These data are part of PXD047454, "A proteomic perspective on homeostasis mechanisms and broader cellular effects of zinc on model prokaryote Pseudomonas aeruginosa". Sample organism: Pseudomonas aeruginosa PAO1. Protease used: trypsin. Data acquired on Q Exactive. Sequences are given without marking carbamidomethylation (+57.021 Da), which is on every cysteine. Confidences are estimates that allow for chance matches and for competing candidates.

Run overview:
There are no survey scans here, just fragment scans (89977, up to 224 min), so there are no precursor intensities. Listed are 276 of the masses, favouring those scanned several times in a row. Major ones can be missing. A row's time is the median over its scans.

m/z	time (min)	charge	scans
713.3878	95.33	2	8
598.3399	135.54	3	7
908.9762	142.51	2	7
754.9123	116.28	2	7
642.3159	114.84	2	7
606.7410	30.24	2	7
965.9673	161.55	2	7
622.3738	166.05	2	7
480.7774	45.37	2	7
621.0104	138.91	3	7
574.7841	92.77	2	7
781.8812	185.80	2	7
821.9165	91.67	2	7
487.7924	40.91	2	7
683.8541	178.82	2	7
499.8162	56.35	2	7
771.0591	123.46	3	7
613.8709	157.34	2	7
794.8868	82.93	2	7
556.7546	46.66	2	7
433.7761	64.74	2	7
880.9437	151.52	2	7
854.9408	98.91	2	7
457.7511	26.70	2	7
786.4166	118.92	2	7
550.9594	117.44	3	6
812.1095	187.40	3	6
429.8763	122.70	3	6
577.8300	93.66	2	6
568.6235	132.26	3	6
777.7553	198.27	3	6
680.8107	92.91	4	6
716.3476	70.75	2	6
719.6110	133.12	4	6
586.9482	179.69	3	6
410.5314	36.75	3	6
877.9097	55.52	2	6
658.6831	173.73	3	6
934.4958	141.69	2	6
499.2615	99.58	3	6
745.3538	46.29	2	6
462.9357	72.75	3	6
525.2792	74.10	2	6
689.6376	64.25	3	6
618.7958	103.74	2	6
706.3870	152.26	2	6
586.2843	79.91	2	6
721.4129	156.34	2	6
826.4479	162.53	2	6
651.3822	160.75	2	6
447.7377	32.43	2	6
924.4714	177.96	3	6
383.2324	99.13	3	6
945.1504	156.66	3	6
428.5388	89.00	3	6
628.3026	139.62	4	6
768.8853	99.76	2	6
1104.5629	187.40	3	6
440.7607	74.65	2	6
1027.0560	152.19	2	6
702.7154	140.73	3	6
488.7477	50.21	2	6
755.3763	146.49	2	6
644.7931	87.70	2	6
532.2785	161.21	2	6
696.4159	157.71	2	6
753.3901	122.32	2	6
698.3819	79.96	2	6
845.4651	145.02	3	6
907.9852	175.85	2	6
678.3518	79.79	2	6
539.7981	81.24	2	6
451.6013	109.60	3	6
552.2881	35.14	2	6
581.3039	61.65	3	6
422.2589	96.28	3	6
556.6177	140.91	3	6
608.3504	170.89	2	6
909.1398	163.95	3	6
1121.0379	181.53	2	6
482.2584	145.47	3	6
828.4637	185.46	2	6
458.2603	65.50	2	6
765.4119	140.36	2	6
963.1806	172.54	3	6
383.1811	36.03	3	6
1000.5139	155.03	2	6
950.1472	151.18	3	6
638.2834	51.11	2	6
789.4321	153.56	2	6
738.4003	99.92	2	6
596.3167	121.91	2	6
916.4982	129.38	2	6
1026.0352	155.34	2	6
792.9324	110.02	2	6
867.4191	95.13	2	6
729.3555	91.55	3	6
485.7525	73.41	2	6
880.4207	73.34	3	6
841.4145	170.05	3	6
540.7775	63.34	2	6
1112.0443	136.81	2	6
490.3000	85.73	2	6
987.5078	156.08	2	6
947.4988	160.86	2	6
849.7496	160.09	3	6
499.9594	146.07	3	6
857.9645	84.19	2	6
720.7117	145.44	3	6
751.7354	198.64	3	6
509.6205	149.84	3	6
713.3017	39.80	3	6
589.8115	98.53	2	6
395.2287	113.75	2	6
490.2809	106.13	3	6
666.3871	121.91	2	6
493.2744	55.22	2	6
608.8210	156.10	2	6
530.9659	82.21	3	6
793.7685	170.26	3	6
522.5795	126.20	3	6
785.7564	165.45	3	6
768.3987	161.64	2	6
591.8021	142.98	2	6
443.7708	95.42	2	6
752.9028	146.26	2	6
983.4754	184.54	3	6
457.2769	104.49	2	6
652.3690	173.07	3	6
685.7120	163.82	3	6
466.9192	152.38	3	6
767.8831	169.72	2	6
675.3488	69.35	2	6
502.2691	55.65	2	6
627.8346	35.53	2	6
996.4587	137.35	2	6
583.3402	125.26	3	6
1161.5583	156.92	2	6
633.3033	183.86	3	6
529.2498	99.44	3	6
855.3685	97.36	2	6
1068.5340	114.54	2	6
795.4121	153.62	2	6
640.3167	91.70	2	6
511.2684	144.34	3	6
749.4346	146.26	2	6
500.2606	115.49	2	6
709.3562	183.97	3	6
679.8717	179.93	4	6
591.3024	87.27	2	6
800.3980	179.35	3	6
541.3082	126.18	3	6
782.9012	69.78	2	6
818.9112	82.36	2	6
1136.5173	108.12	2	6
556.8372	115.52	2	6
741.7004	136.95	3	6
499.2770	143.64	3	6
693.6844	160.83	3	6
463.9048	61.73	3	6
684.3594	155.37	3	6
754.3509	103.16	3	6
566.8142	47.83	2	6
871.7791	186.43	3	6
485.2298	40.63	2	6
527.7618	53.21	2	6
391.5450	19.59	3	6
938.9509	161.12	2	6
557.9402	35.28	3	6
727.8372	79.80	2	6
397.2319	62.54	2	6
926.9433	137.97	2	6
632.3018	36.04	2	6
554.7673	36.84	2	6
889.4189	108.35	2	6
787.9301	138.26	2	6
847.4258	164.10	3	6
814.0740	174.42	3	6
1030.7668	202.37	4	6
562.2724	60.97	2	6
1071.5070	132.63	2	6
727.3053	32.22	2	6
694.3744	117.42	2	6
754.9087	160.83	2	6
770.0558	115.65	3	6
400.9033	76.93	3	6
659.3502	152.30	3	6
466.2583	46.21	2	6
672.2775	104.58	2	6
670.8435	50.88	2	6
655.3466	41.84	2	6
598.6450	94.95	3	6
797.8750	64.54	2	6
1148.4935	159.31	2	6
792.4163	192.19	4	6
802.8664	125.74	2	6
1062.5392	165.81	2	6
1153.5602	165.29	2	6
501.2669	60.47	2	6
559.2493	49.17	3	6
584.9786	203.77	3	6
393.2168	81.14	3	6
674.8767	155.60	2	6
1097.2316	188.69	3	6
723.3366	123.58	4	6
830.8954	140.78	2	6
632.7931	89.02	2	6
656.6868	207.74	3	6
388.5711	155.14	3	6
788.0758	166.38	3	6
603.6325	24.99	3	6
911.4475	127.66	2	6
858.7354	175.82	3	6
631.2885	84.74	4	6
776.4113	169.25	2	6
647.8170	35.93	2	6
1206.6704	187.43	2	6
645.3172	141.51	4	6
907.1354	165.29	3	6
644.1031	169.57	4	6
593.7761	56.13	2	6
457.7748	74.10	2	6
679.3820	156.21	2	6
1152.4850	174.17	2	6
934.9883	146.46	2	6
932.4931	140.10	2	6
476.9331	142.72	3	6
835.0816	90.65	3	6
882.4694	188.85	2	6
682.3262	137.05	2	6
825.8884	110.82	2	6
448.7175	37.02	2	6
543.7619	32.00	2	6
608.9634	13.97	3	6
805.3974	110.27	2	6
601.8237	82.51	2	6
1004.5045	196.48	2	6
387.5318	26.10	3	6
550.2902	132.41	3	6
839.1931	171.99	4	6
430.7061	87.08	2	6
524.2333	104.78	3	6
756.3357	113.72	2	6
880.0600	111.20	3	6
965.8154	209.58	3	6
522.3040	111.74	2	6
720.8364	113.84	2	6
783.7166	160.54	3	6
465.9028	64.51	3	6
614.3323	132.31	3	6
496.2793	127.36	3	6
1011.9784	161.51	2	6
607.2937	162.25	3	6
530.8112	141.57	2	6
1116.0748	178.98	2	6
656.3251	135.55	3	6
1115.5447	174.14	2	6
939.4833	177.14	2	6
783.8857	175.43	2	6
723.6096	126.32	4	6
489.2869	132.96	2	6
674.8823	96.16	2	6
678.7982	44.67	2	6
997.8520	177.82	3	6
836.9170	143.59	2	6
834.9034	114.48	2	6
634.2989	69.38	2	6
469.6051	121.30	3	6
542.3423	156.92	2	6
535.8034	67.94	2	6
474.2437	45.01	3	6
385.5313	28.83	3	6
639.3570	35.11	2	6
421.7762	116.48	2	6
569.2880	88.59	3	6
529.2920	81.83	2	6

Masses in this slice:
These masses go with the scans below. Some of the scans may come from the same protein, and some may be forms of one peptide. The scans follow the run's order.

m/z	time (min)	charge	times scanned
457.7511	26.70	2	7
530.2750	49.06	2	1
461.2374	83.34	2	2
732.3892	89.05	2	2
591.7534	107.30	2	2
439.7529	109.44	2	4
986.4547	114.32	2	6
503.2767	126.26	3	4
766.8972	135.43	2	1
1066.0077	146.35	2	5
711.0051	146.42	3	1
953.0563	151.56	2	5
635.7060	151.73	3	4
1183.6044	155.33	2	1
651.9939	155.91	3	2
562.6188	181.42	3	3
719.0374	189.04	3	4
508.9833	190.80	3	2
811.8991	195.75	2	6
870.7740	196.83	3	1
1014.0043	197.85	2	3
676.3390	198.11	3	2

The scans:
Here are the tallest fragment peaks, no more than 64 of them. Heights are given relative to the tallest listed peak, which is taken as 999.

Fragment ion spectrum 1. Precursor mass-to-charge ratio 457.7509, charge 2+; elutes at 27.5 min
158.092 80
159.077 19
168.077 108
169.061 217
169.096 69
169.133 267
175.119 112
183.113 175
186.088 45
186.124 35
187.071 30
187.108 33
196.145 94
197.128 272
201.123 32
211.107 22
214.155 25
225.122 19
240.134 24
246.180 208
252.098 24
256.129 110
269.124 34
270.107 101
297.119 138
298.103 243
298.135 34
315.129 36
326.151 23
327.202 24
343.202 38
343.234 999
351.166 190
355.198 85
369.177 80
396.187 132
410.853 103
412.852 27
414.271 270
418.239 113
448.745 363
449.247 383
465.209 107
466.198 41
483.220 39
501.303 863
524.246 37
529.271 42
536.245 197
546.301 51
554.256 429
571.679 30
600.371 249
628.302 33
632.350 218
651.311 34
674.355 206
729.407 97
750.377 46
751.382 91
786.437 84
Annotated peaks: 246.180 -> y(2) +VK | 343.234 -> y(3) +P | 414.271 -> y(4) +A | 501.303 -> y(5) +S | 600.371 -> y(6) +V | 729.407 -> y(7) +E | 786.437 -> y(8) +G | 186.088 -> b(2) +QG | 315.129 -> b(3) +E | 168.077 -> b(2)-H2O | 169.061 -> b(2)-NH3 | 297.119 -> b(3)-H2O | 298.103 -> b(3)-NH3 | 396.187 -> b(4)-H2O | 483.220 -> b(5)-H2O | 554.256 -> b(6)-H2O | 651.311 -> b(7)-H2O | 750.377 -> b(8)-H2O | 158.092 -> a(2) | 448.745 -> prec-H2O++ | 159.077 -> int. SA | 169.096 -> int. AP | 169.133 -> int. PV-CO | 187.071 -> int. GE | 187.108 -> int. VS | 197.128 -> int. PV | 256.129 -> int. SAP | 355.198 -> int. VSAP | 449.247 -> prec-H2O++ isotope
Proposed sequence: QGEVSAPVK (0.99)

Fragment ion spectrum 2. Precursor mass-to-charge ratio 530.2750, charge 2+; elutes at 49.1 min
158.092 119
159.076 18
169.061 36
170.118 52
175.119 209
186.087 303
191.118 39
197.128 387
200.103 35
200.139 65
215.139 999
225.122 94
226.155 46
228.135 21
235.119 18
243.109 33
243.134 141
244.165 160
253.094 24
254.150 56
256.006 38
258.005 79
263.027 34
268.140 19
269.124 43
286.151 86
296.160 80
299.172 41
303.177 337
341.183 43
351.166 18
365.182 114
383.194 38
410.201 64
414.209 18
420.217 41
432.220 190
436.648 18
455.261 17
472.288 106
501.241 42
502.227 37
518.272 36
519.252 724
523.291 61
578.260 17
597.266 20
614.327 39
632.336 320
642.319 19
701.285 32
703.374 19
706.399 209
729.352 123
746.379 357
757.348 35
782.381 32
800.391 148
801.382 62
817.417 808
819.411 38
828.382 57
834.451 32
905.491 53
Annotated peaks: 175.119 -> y(1) +R | 303.177 -> y(2) +Q | 432.220 -> y(3) +E | 519.252 -> y(4) +S | 632.336 -> y(5) +L | 746.379 -> y(6) +N | 817.417 -> y(7) +A | 243.134 -> b(2) +EI | 158.092 -> y(1)-NH3 | 286.151 -> y(2)-NH3 | 414.209 -> y(3)-H2O | 501.241 -> y(4)-H2O | 502.227 -> y(4)-NH3 | 614.327 -> y(5)-H2O | 729.352 -> y(6)-NH3 | 365.182 -> y(6)-NH3++ | 800.391 -> y(7)-NH3 | 225.122 -> b(2)-H2O | 296.160 -> b(3)-H2O | 410.201 -> b(4)-H2O | 523.291 -> b(5)-H2O | 215.139 -> a(2) | 200.139 -> int. NL-CO | 228.135 -> int. NL | 299.172 -> int. IAN
Proposed sequence: EIANLSEQR (0.99)
Likely co-fragmented peptide: NAGAASDVAQPHPSIR, 3+, precursor 530.94. Ions: 186.087 -> b(2) | 243.109 -> b(3) | 472.288 -> y(4) | 706.399 -> y(6) | 757.348 -> b(9) | 905.491 -> y(8)

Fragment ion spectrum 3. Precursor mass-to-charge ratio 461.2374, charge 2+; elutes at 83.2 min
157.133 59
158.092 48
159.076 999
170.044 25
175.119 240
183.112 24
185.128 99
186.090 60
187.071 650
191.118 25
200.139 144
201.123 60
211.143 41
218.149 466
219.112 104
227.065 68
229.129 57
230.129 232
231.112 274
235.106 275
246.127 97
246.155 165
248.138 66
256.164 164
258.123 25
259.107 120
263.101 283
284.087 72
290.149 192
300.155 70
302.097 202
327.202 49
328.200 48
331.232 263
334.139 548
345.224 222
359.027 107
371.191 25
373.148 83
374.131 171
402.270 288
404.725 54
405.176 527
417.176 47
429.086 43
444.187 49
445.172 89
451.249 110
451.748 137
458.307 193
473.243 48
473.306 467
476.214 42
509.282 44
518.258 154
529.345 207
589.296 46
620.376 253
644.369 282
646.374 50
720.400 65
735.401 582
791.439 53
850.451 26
Annotated peaks: 218.149 -> y(2) +AK | 331.232 -> y(3) +L | 402.270 -> y(4) +A | 473.306 -> y(5) +A | 620.376 -> y(6) +F | 735.401 -> y(7) +D | 187.071 -> b(2) +GE | 302.097 -> b(3) +D | 200.139 -> y(2)-H2O | 201.123 -> y(2)-NH3 | 284.087 -> b(3)-H2O | 159.076 -> a(2) | 256.164 -> int. AAL | 290.149 -> int. FAA | 327.202 -> int. AALA | 334.139 -> int. DFA | 405.176 -> int. DFAA
Proposed sequence: GEDFAALAK (0.99)
Likely co-fragmented peptide: QFDALVAR, 2+, precursor 460.25. Ions: 175.119 -> y(1) | 246.155 -> y(2) | 345.224 -> y(3) | 458.307 -> y(4) | 529.345 -> y(5) | 644.369 -> y(6) | 791.439 -> y(7)

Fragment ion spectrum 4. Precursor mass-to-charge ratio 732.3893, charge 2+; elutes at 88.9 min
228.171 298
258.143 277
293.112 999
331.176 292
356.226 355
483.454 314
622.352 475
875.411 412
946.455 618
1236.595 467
Annotated peaks: 622.352 -> y(5) | 1236.595 -> y(10) | 228.171 -> b(2) +VK | 356.226 -> b(3) +Q | 258.143 -> y(2)-NH3
Proposed sequence: VKQEDLEALYQK (0.90)

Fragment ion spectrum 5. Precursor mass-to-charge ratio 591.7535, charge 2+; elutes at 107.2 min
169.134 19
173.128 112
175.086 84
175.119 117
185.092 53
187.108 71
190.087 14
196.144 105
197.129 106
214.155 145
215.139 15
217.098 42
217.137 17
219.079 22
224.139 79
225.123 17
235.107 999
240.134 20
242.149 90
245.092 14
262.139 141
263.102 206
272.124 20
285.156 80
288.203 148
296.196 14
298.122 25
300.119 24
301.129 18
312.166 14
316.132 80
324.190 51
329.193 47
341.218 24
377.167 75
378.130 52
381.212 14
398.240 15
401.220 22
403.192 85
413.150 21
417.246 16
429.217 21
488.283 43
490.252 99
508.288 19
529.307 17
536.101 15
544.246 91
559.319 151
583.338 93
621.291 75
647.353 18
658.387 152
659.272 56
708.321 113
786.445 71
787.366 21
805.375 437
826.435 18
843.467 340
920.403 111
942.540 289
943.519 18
Annotated peaks: 262.139 -> y(2) +DK | 377.167 -> y(3) +D | 490.252 -> y(4) +L | 621.291 -> y(5) +M | 708.321 -> y(6) +S | 805.375 -> y(7) +P | 403.192 -> y(7)++ | 920.403 -> y(8) +D | 263.102 -> b(2) +DF | 378.130 -> b(3) +D | 787.366 -> y(7)-H2O | 245.092 -> b(2)-H2O | 235.107 -> a(2) | 185.092 -> int. PS | 219.079 -> int. SM | 298.122 -> int. PSM-H2O | 300.119 -> int. DPS | 316.132 -> int. PSM | 429.217 -> int. PSML | 544.246 -> int. PSMLD | 659.272 -> int. PSMLDD
Proposed sequence: DFDPSMLDDK (0.99)

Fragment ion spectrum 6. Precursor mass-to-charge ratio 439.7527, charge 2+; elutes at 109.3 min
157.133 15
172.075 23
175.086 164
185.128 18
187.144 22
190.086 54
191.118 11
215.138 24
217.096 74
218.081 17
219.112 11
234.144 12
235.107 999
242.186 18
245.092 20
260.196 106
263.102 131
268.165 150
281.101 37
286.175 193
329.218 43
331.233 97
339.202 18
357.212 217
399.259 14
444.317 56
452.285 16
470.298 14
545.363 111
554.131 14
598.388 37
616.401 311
Annotated peaks: 260.196 -> y(2) +IK | 331.233 -> y(3) +A | 444.317 -> y(4) +L | 545.363 -> y(5) +T | 616.401 -> y(6) +A | 263.102 -> b(2) +DF | 242.186 -> y(2)-H2O | 598.388 -> y(6)-H2O | 245.092 -> b(2)-H2O | 235.107 -> a(2) | 157.133 -> int. LA-CO | 185.128 -> int. LA | 187.144 -> int. TL-CO | 191.118 -> int. FA-CO | 215.138 -> int. TL | 219.112 -> int. FA | 268.165 -> int. ATL-H2O | 286.175 -> int. ATL | 357.212 -> int. ATLA | 399.259 -> int. TLAI
Proposed sequence: DFATLAIK (0.99)

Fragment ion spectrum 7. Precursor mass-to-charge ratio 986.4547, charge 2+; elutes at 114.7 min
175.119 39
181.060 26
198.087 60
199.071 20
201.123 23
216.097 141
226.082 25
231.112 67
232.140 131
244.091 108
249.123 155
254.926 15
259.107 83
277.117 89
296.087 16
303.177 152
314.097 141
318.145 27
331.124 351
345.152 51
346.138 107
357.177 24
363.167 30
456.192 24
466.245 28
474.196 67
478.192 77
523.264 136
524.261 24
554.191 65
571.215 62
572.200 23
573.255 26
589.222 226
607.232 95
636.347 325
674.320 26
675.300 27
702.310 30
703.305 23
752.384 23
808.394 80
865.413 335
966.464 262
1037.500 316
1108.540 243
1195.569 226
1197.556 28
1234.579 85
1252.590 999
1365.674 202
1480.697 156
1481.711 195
Annotated peaks: 175.119 -> y(1) +R | 232.140 -> y(2) +G | 303.177 -> y(3) +A | 466.245 -> y(4) +Y | 523.264 -> y(5) +G | 636.347 -> y(6) +L | 808.394 -> y(8) +GD | 865.413 -> y(9) +G | 966.464 -> y(10) +T | 1037.500 -> y(11) +A | 1108.540 -> y(12) +A | 1195.569 -> y(13) +S | 1252.590 -> y(14) +G | 1365.674 -> y(15) +I | 1480.697 -> y(16) +D | 277.117 -> b(2) +EF | 607.232 -> b(5) +SQD | 1234.579 -> y(14)-H2O | 259.107 -> b(2)-H2O | 346.138 -> b(3)-H2O | 474.196 -> b(4)-H2O | 589.222 -> b(5)-H2O | 702.310 -> b(6)-H2O | 249.123 -> a(2) | 198.087 -> int. SQ-H2O | 216.097 -> int. SQ | 244.091 -> int. QD | 331.124 -> int. SQD | 357.177 -> int. QDI | 363.167 -> int. FSQ | 478.192 -> int. FSQD | 1481.711 -> y(16) isotope
Proposed sequence: EFSQDIGSAATGGDLGYAGR (0.99)

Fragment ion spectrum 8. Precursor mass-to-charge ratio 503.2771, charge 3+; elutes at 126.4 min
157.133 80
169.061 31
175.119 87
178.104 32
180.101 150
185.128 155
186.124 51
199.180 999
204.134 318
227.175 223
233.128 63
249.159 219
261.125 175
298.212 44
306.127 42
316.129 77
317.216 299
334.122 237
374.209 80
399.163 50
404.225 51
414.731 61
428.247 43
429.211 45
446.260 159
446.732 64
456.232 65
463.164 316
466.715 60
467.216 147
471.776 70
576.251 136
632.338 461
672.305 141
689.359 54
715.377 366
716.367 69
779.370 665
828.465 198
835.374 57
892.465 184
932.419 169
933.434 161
Annotated peaks: none made
Proposed sequence: no reliable match

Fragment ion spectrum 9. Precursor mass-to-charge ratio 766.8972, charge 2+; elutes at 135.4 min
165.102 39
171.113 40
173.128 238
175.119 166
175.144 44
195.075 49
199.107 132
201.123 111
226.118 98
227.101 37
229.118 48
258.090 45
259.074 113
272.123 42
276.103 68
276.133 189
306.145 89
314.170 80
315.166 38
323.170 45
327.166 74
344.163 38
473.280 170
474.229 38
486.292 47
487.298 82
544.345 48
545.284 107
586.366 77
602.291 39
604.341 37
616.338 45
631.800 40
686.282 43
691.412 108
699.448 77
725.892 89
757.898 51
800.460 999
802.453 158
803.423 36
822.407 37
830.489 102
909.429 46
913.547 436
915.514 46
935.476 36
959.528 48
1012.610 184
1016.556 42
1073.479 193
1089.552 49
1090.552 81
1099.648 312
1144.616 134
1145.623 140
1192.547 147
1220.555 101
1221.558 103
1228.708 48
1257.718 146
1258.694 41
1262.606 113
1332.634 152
Annotated peaks: 175.119 -> y(1) +R | 473.280 -> y(4) +GQL | 586.366 -> y(5) +I | 699.448 -> y(6) +L | 830.489 -> y(7) +M | 959.528 -> y(8) +E | 1144.616 -> y(10) +GQ | 1257.718 -> y(11) +L | 276.103 -> b(2) +QM(ox) | 258.090 -> b(2)-H2O | 259.074 -> b(2)-NH3 | 686.282 -> b(6)-NH3 | 757.898 -> prec-H2O++ | 1145.623 -> y(10) isotope
Proposed sequence: QM(ox)LGQEMLIGQLR (0.99)
Likely co-fragmented peptide: SAFQSVIPVSTGLAR, 2+, precursor 766.92. Ions: 306.145 -> b(3) | 604.341 -> y(6) | 800.460 -> y(8) | 913.547 -> y(9) | 1012.610 -> y(10) | 1099.648 -> y(11)

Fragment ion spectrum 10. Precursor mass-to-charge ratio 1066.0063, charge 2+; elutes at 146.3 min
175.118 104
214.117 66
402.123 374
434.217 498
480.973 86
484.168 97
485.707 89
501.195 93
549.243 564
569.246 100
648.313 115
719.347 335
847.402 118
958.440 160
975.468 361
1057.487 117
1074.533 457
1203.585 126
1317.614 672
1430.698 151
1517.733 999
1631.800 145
Annotated peaks: 175.118 -> y(1) +R | 434.217 -> y(3) +MQ | 549.243 -> y(4) +D | 648.313 -> y(5) +V | 719.347 -> y(6) +A | 847.402 -> y(7) +Q | 975.468 -> y(8) +Q | 1074.533 -> y(9) +V | 1203.585 -> y(10) +E | 1317.614 -> y(11) +N | 1430.698 -> y(12) +L | 1517.733 -> y(13) +S | 214.117 -> b(2) +VN | 501.195 -> b(5) +GDD | 1057.487 -> b(10) | 958.440 -> y(8)-NH3 | 484.168 -> b(5)-NH3 | 402.123 -> int. NGDD
Proposed sequence: VNGDDISLNEVQQAVDMQR (0.99)

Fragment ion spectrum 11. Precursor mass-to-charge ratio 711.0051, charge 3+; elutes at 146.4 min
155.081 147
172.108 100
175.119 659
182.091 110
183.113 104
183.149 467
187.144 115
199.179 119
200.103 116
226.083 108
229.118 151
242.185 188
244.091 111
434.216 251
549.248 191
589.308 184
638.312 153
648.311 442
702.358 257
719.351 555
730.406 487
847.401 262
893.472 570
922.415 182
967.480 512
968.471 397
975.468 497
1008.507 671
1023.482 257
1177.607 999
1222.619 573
The same neutral mass as scan 10, in a different charge state and at about the same time. Recurring here: that scan's y(1), y(3), y(4), y(5), y(6), y(7) and y(8).
Annotated peaks: 175.119 -> y(1) +R | 434.216 -> y(3) +MQ | 549.248 -> y(4) +D | 648.311 -> y(5) +V | 719.351 -> y(6) +A | 847.401 -> y(7) +Q | 975.468 -> y(8) +Q | 922.415 -> y(16)-NH3++
Proposed sequence: VNGDDISLNEVQQAVDMQR (0.90)

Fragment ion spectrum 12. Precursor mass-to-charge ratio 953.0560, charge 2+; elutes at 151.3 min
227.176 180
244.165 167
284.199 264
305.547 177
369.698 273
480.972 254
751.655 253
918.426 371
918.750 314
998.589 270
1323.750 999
Annotated peaks: 244.165 -> y(2) +PK | 998.589 -> y(9) | 1323.750 -> y(12) +PEV | 227.176 -> b(2) +LL | 284.199 -> b(3) +G
Proposed sequence: LLGVQAPEVPSLESLKPK (0.90)

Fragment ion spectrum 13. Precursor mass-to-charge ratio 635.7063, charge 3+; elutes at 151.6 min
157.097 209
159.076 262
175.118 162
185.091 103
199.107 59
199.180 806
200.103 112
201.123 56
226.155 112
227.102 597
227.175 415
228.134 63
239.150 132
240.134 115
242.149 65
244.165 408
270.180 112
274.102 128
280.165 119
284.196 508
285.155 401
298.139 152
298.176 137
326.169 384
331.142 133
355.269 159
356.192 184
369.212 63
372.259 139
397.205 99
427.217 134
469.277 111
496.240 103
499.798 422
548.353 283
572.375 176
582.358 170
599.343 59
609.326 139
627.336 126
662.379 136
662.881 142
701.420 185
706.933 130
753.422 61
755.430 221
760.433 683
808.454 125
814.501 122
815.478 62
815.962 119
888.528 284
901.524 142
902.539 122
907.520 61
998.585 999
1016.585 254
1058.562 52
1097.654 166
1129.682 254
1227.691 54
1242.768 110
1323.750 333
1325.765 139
The same neutral mass as scan 12, in a different charge state and at about the same time. Shared peaks include that scan's b(2), b(3), y(2), y(9) and y(12).
Annotated peaks: 244.165 -> y(2) +PK | 372.259 -> y(3) +K | 572.375 -> y(5) +SL | 701.420 -> y(6) +E | 814.501 -> y(7) +L | 901.524 -> y(8) +S | 998.585 -> y(9) +P | 499.798 -> y(9)++ | 1097.654 -> y(10) +V | 1323.750 -> y(12) +PE | 662.379 -> y(12)++ | 227.175 -> b(2) +LL | 284.196 -> b(3) +G | 582.358 -> b(6) +VQA | 808.454 -> b(8) +PE | 907.520 -> b(9) +V | 226.155 -> y(2)-H2O | 199.180 -> a(2) | 157.097 -> int. GV | 185.091 -> int. PS | 199.107 -> int. PE-CO | 200.103 -> int. QA | 201.123 -> int. SL | 227.102 -> int. PE | 228.134 -> int. VQ | 270.180 -> int. LGV | 280.165 -> int. PSL-H2O | 285.155 -> int. GVQ | 298.139 -> int. APE | 298.176 -> int. PSL | 326.169 -> int. PEV | 356.192 -> int. GVQA | 397.205 -> int. APEV | 427.217 -> int. PSLE | 627.336 -> int. PSLESL | 662.881 -> y(12)++ isotope
Proposed sequence: LLGVQAPEVPSLESLKPK (0.99)
Likely co-fragmented peptide: TGDGCGLLIQKPDLFLR, 3+, precursor 635.01. Ions: 159.076 -> b(2) | 175.118 -> y(1) | 274.102 -> b(3) | 548.353 -> y(4) | 760.433 -> y(6) | 888.528 -> y(7) | 1016.585 -> y(8)

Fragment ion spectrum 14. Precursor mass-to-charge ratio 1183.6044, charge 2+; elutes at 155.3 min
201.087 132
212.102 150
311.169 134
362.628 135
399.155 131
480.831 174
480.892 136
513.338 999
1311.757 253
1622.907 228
Annotated peaks: 513.338 -> y(5) | 1311.757 -> y(13) | 399.155 -> b(4)-H2O | 201.087 -> int. EA | 212.102 -> int. NP | 311.169 -> int. PNV
Proposed sequence: ESEAVDNPNVAIGLESVEPGVLK (0.60)

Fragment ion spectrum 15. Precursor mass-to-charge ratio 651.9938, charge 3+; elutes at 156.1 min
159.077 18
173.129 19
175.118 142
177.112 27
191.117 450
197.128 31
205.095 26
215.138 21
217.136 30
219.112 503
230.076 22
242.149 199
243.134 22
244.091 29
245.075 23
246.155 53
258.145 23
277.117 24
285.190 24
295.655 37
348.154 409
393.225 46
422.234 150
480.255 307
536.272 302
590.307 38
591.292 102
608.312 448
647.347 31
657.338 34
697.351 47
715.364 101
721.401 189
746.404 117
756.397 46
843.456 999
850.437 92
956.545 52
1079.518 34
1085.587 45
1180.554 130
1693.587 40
Annotated peaks: 175.118 -> y(1) +R | 246.155 -> y(2) +A | 393.225 -> y(3) +F | 480.255 -> y(4) +S | 608.312 -> y(5) +Q | 721.401 -> y(6) +L | 850.437 -> y(7) +E | 1180.554 -> y(10) +TDN | 242.149 -> b(3) +AGL | 590.307 -> y(5)-H2O | 591.292 -> y(5)-NH3 | 295.655 -> y(5)-H2O++ | 657.338 -> b(8)-H2O | 756.397 -> b(9)-H2O
Proposed sequence: AGLAGTGFVTDNELQSFAR (0.99)

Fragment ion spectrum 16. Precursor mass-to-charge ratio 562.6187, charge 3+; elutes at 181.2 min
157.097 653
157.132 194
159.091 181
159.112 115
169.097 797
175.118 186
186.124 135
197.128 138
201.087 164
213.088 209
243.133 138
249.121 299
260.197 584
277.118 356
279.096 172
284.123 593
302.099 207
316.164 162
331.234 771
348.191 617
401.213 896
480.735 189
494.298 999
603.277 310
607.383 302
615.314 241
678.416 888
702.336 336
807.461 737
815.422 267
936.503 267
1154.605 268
Annotated peaks: 260.197 -> y(2) +LK | 331.234 -> y(3) +A | 494.298 -> y(4) +Y | 607.383 -> y(5) +L | 678.416 -> y(6) +A | 807.461 -> y(7) +E | 936.503 -> y(8) +E | 1154.605 -> y(10) +AF | 157.097 -> b(2) +GV | 603.277 -> b(6) | 169.097 -> int. PA | 201.087 -> int. EA | 213.088 -> int. DP | 249.121 -> int. FE-CO | 277.118 -> int. FE | 279.096 -> int. YD | 284.123 -> int. DPA | 316.164 -> int. PAF | 348.191 -> int. ALY
Proposed sequence: GVYDPAFEEALYALK (0.99)

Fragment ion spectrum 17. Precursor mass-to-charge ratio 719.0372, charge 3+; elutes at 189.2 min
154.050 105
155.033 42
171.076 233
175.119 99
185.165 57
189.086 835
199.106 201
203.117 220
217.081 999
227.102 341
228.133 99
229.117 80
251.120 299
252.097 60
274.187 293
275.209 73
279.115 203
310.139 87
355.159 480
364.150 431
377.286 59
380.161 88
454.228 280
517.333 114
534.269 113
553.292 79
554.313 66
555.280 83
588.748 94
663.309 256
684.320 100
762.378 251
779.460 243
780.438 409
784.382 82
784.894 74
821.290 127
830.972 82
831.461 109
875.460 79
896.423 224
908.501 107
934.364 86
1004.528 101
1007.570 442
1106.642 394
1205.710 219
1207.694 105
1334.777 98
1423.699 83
Annotated peaks: 275.209 -> y(2) +KK | 517.333 -> y(4) +EL | 779.460 -> y(6) +YV | 908.501 -> y(7) +E | 1007.570 -> y(8) +V | 1106.642 -> y(9) +V | 1205.710 -> y(10) +V | 780.438 -> y(13)++ +PEQ | 830.972 -> y(14)++ +T | 217.081 -> b(2) +SE | 364.150 -> b(3) +F | 189.086 -> a(2) | 199.106 -> int. TP | 227.102 -> int. PE | 228.133 -> int. QV | 229.117 -> int. VE | 251.120 -> int. FM-CO | 279.115 -> int. FM | 355.159 -> int. PEQ | 380.161 -> int. FMT | 454.228 -> int. PEQV
Proposed sequence: SEFMTPEQVVVEYVELKK (0.99)

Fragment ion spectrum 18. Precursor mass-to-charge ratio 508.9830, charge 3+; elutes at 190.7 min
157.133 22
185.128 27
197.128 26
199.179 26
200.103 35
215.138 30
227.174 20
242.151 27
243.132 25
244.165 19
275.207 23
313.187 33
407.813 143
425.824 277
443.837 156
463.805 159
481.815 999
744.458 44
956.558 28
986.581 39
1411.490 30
Annotated peaks: 275.207 -> y(2) +KK | 744.458 -> y(6) | 986.581 -> y(8) +EL | 185.128 -> b(2) +LA | 313.187 -> b(3) +Q | 157.133 -> a(2)
Proposed sequence: LAQLLELLNELKK (0.90)

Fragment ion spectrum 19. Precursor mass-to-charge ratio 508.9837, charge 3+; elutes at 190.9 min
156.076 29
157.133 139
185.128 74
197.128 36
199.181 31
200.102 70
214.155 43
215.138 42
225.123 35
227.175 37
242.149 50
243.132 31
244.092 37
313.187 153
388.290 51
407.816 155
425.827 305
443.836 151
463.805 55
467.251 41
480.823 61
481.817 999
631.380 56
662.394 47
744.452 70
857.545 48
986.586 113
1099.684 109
The same precursor as scan 18 and at about the same time. Shared peaks include that scan's b(2), b(3), y(6) and y(8).
Annotated peaks: 388.290 -> y(3) +LKK | 631.380 -> y(5) +NE | 744.452 -> y(6) +L | 857.545 -> y(7) +L | 986.586 -> y(8) +E | 1099.684 -> y(9) +L | 185.128 -> b(2) +LA | 313.187 -> b(3) +Q | 662.394 -> y(11)-NH3++ | 157.133 -> a(2)
Proposed sequence: LAQLLELLNELKK (0.99)

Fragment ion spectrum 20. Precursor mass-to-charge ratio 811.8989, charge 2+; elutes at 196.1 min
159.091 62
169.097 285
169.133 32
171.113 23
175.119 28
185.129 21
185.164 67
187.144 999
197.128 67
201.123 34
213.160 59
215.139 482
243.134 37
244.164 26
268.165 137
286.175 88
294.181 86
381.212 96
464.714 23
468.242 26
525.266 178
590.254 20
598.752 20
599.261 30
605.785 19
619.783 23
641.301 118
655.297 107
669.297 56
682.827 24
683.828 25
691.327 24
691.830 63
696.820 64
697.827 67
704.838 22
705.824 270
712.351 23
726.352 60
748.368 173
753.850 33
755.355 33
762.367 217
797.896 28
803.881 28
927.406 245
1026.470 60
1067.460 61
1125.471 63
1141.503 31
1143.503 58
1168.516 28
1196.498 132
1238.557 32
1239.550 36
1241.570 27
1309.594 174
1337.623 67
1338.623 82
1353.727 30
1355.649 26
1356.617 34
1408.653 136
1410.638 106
Annotated peaks: none made
Proposed sequence: not identified

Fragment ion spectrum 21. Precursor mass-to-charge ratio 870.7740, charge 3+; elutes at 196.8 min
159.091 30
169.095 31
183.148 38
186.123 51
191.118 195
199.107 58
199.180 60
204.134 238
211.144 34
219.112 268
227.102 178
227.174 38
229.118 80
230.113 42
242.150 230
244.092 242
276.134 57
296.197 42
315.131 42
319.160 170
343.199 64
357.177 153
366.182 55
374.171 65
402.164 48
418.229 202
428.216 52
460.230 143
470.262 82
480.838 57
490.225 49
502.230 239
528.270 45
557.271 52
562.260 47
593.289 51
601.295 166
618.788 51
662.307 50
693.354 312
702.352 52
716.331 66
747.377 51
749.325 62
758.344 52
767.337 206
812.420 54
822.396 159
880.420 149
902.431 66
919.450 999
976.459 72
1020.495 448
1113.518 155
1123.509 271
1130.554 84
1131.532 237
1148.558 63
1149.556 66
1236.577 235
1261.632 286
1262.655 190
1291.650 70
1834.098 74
Annotated peaks: 204.134 -> y(2) +GK | 319.160 -> y(3) +D | 418.229 -> y(4) +V | 693.354 -> y(6) +FQ | 822.396 -> y(7) +E | 919.450 -> y(8) +P | 460.230 -> y(8)++ | 1020.495 -> y(9) +T | 1148.558 -> y(10) +Q | 1261.632 -> y(11) +L | 219.112 -> b(2) +FA | 366.182 -> b(3) +F | 767.337 -> b(7) | 880.420 -> b(8) +L | 1123.509 -> b(10) +DQ | 1236.577 -> b(11) +L | 186.123 -> y(2)-H2O | 528.270 -> y(5)-H2O | 902.431 -> y(8)-NH3 | 1130.554 -> y(10)-H2O | 1131.532 -> y(10)-NH3 | 749.325 -> b(7)-H2O | 191.118 -> a(2) | 199.107 -> int. TP | 199.180 -> int. LI-CO | 227.102 -> int. PE | 227.174 -> int. LI | 229.118 -> int. LD | 230.113 -> int. QT | 242.150 -> int. QL | 244.092 -> int. DQ | 276.134 -> int. FQ | 315.131 -> int. DQA | 343.199 -> int. LQT | 357.177 -> int. LDQ | 374.171 -> int. PEF | 402.164 -> int. SDQA | 428.216 -> int. DQAL | 470.262 -> int. LDQL | 490.225 -> int. FQVD | 502.230 -> int. PEFQ | 601.295 -> int. PEFQV | 1149.556 -> y(10) isotope
Proposed sequence: FAFSDQALDQLILQTPEFQVDGK (0.99)

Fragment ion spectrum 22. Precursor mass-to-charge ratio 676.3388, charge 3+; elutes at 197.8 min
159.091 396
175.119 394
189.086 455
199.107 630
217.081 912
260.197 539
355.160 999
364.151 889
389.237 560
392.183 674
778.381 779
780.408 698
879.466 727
Compared with scan 17, the neutral mass is about 128.10 Da lighter. The peaks in common include scan 17's b(2) and b(3). Moved by the same mass: scan 17's y(4) to 389.237 (y(3) here), y(7) to 780.408 (y(6) here), y(8) to 879.466 (y(7) here).
Annotated peaks: 260.197 -> y(2) +LK | 389.237 -> y(3) +E | 780.408 -> y(6) +EYV | 879.466 -> y(7) +V | 217.081 -> b(2) +SE | 364.151 -> b(3) +F | 189.086 -> a(2) | 199.107 -> int. TP | 355.160 -> int. PEQ | 392.183 -> int. VEY
Proposed sequence: SEFMTPEQVVVEYVELK (0.90)

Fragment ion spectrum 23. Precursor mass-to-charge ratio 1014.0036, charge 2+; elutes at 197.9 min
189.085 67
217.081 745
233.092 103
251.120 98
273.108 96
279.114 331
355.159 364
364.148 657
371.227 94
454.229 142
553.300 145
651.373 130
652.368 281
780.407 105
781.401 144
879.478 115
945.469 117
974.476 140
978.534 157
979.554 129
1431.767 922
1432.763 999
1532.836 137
Same neutral mass as scan 22, in a different charge state and at about the same time. Recurring here: that scan's b(2), b(3), y(6) and y(7).
Annotated peaks: 651.373 -> y(5) | 780.407 -> y(6) +E | 879.478 -> y(7) +V | 978.534 -> y(8) +V | 1431.767 -> y(12) | 1532.836 -> y(13) +T | 217.081 -> b(2) +SE | 364.148 -> b(3) +F | 371.227 -> y(3)-H2O | 189.085 -> a(2) | 233.092 -> int. MT | 251.120 -> int. FM-CO | 279.114 -> int. FM | 355.159 -> int. PEQ | 454.229 -> int. PEQV | 652.368 -> int. PEQVVV | 1432.763 -> y(12) isotope
Proposed sequence: SEFMTPEQVVVEYVELK (0.99)

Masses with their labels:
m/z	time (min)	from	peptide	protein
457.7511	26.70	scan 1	QGEVSAPVK	ppiD
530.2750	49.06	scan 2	EIANLSEQR	ppiD
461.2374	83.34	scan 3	GEDFAALAK	ppiD
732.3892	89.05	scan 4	VKQEDLEALYQK	ppiD
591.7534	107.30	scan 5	DFDPSMLDDK	ppiD
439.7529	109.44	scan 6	DFATLAIK	ppiD
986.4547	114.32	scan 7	EFSQDIGSAATGGDLGYAGR	ppiD
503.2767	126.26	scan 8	unknown	-
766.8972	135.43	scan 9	QM(ox)LGQEMLIGQLR	ppiD
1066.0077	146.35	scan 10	VNGDDISLNEVQQAVDMQR	ppiD
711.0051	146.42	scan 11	VNGDDISLNEVQQAVDMQR	ppiD
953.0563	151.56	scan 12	LLGVQAPEVPSLESLKPK	ppiD
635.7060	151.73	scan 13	LLGVQAPEVPSLESLKPK	ppiD
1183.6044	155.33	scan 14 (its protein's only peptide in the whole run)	ESEAVDNPNVAIGLESVEPGVLK (uncertain)	Uncharacterized protein (A0A3M5DC86), if the peptide is right (rests on one peptide)
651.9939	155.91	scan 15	AGLAGTGFVTDNELQSFAR	ppiD
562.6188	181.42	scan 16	GVYDPAFEEALYALK	ppiD
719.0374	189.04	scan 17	SEFMTPEQVVVEYVELKK	ppiD
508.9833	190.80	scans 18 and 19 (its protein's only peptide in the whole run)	LAQLLELLNELKK	Probable transcriptional regulator (Q9HWP6) (rests on one peptide)
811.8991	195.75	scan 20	unknown	-
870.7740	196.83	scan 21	FAFSDQALDQLILQTPEFQVDGK	ppiD
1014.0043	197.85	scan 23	SEFMTPEQVVVEYVELK	ppiD
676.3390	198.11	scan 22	SEFMTPEQVVVEYVELK	ppiD

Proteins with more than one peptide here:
- Scans 1, 2, 3, 4, 5, 6, 7, 9, 10, 11, 12, 13, 15, 16, 17, 21, 22 and 23: 15 peptides of Periplasmic chaperone PpiD (ppiD, Q9I2T8). These scans cover residues 46-64, 74-83, 108-130, 152-183, 190-197, 219-236, 245-265, 297-349 and 359-376 of its 621 residues.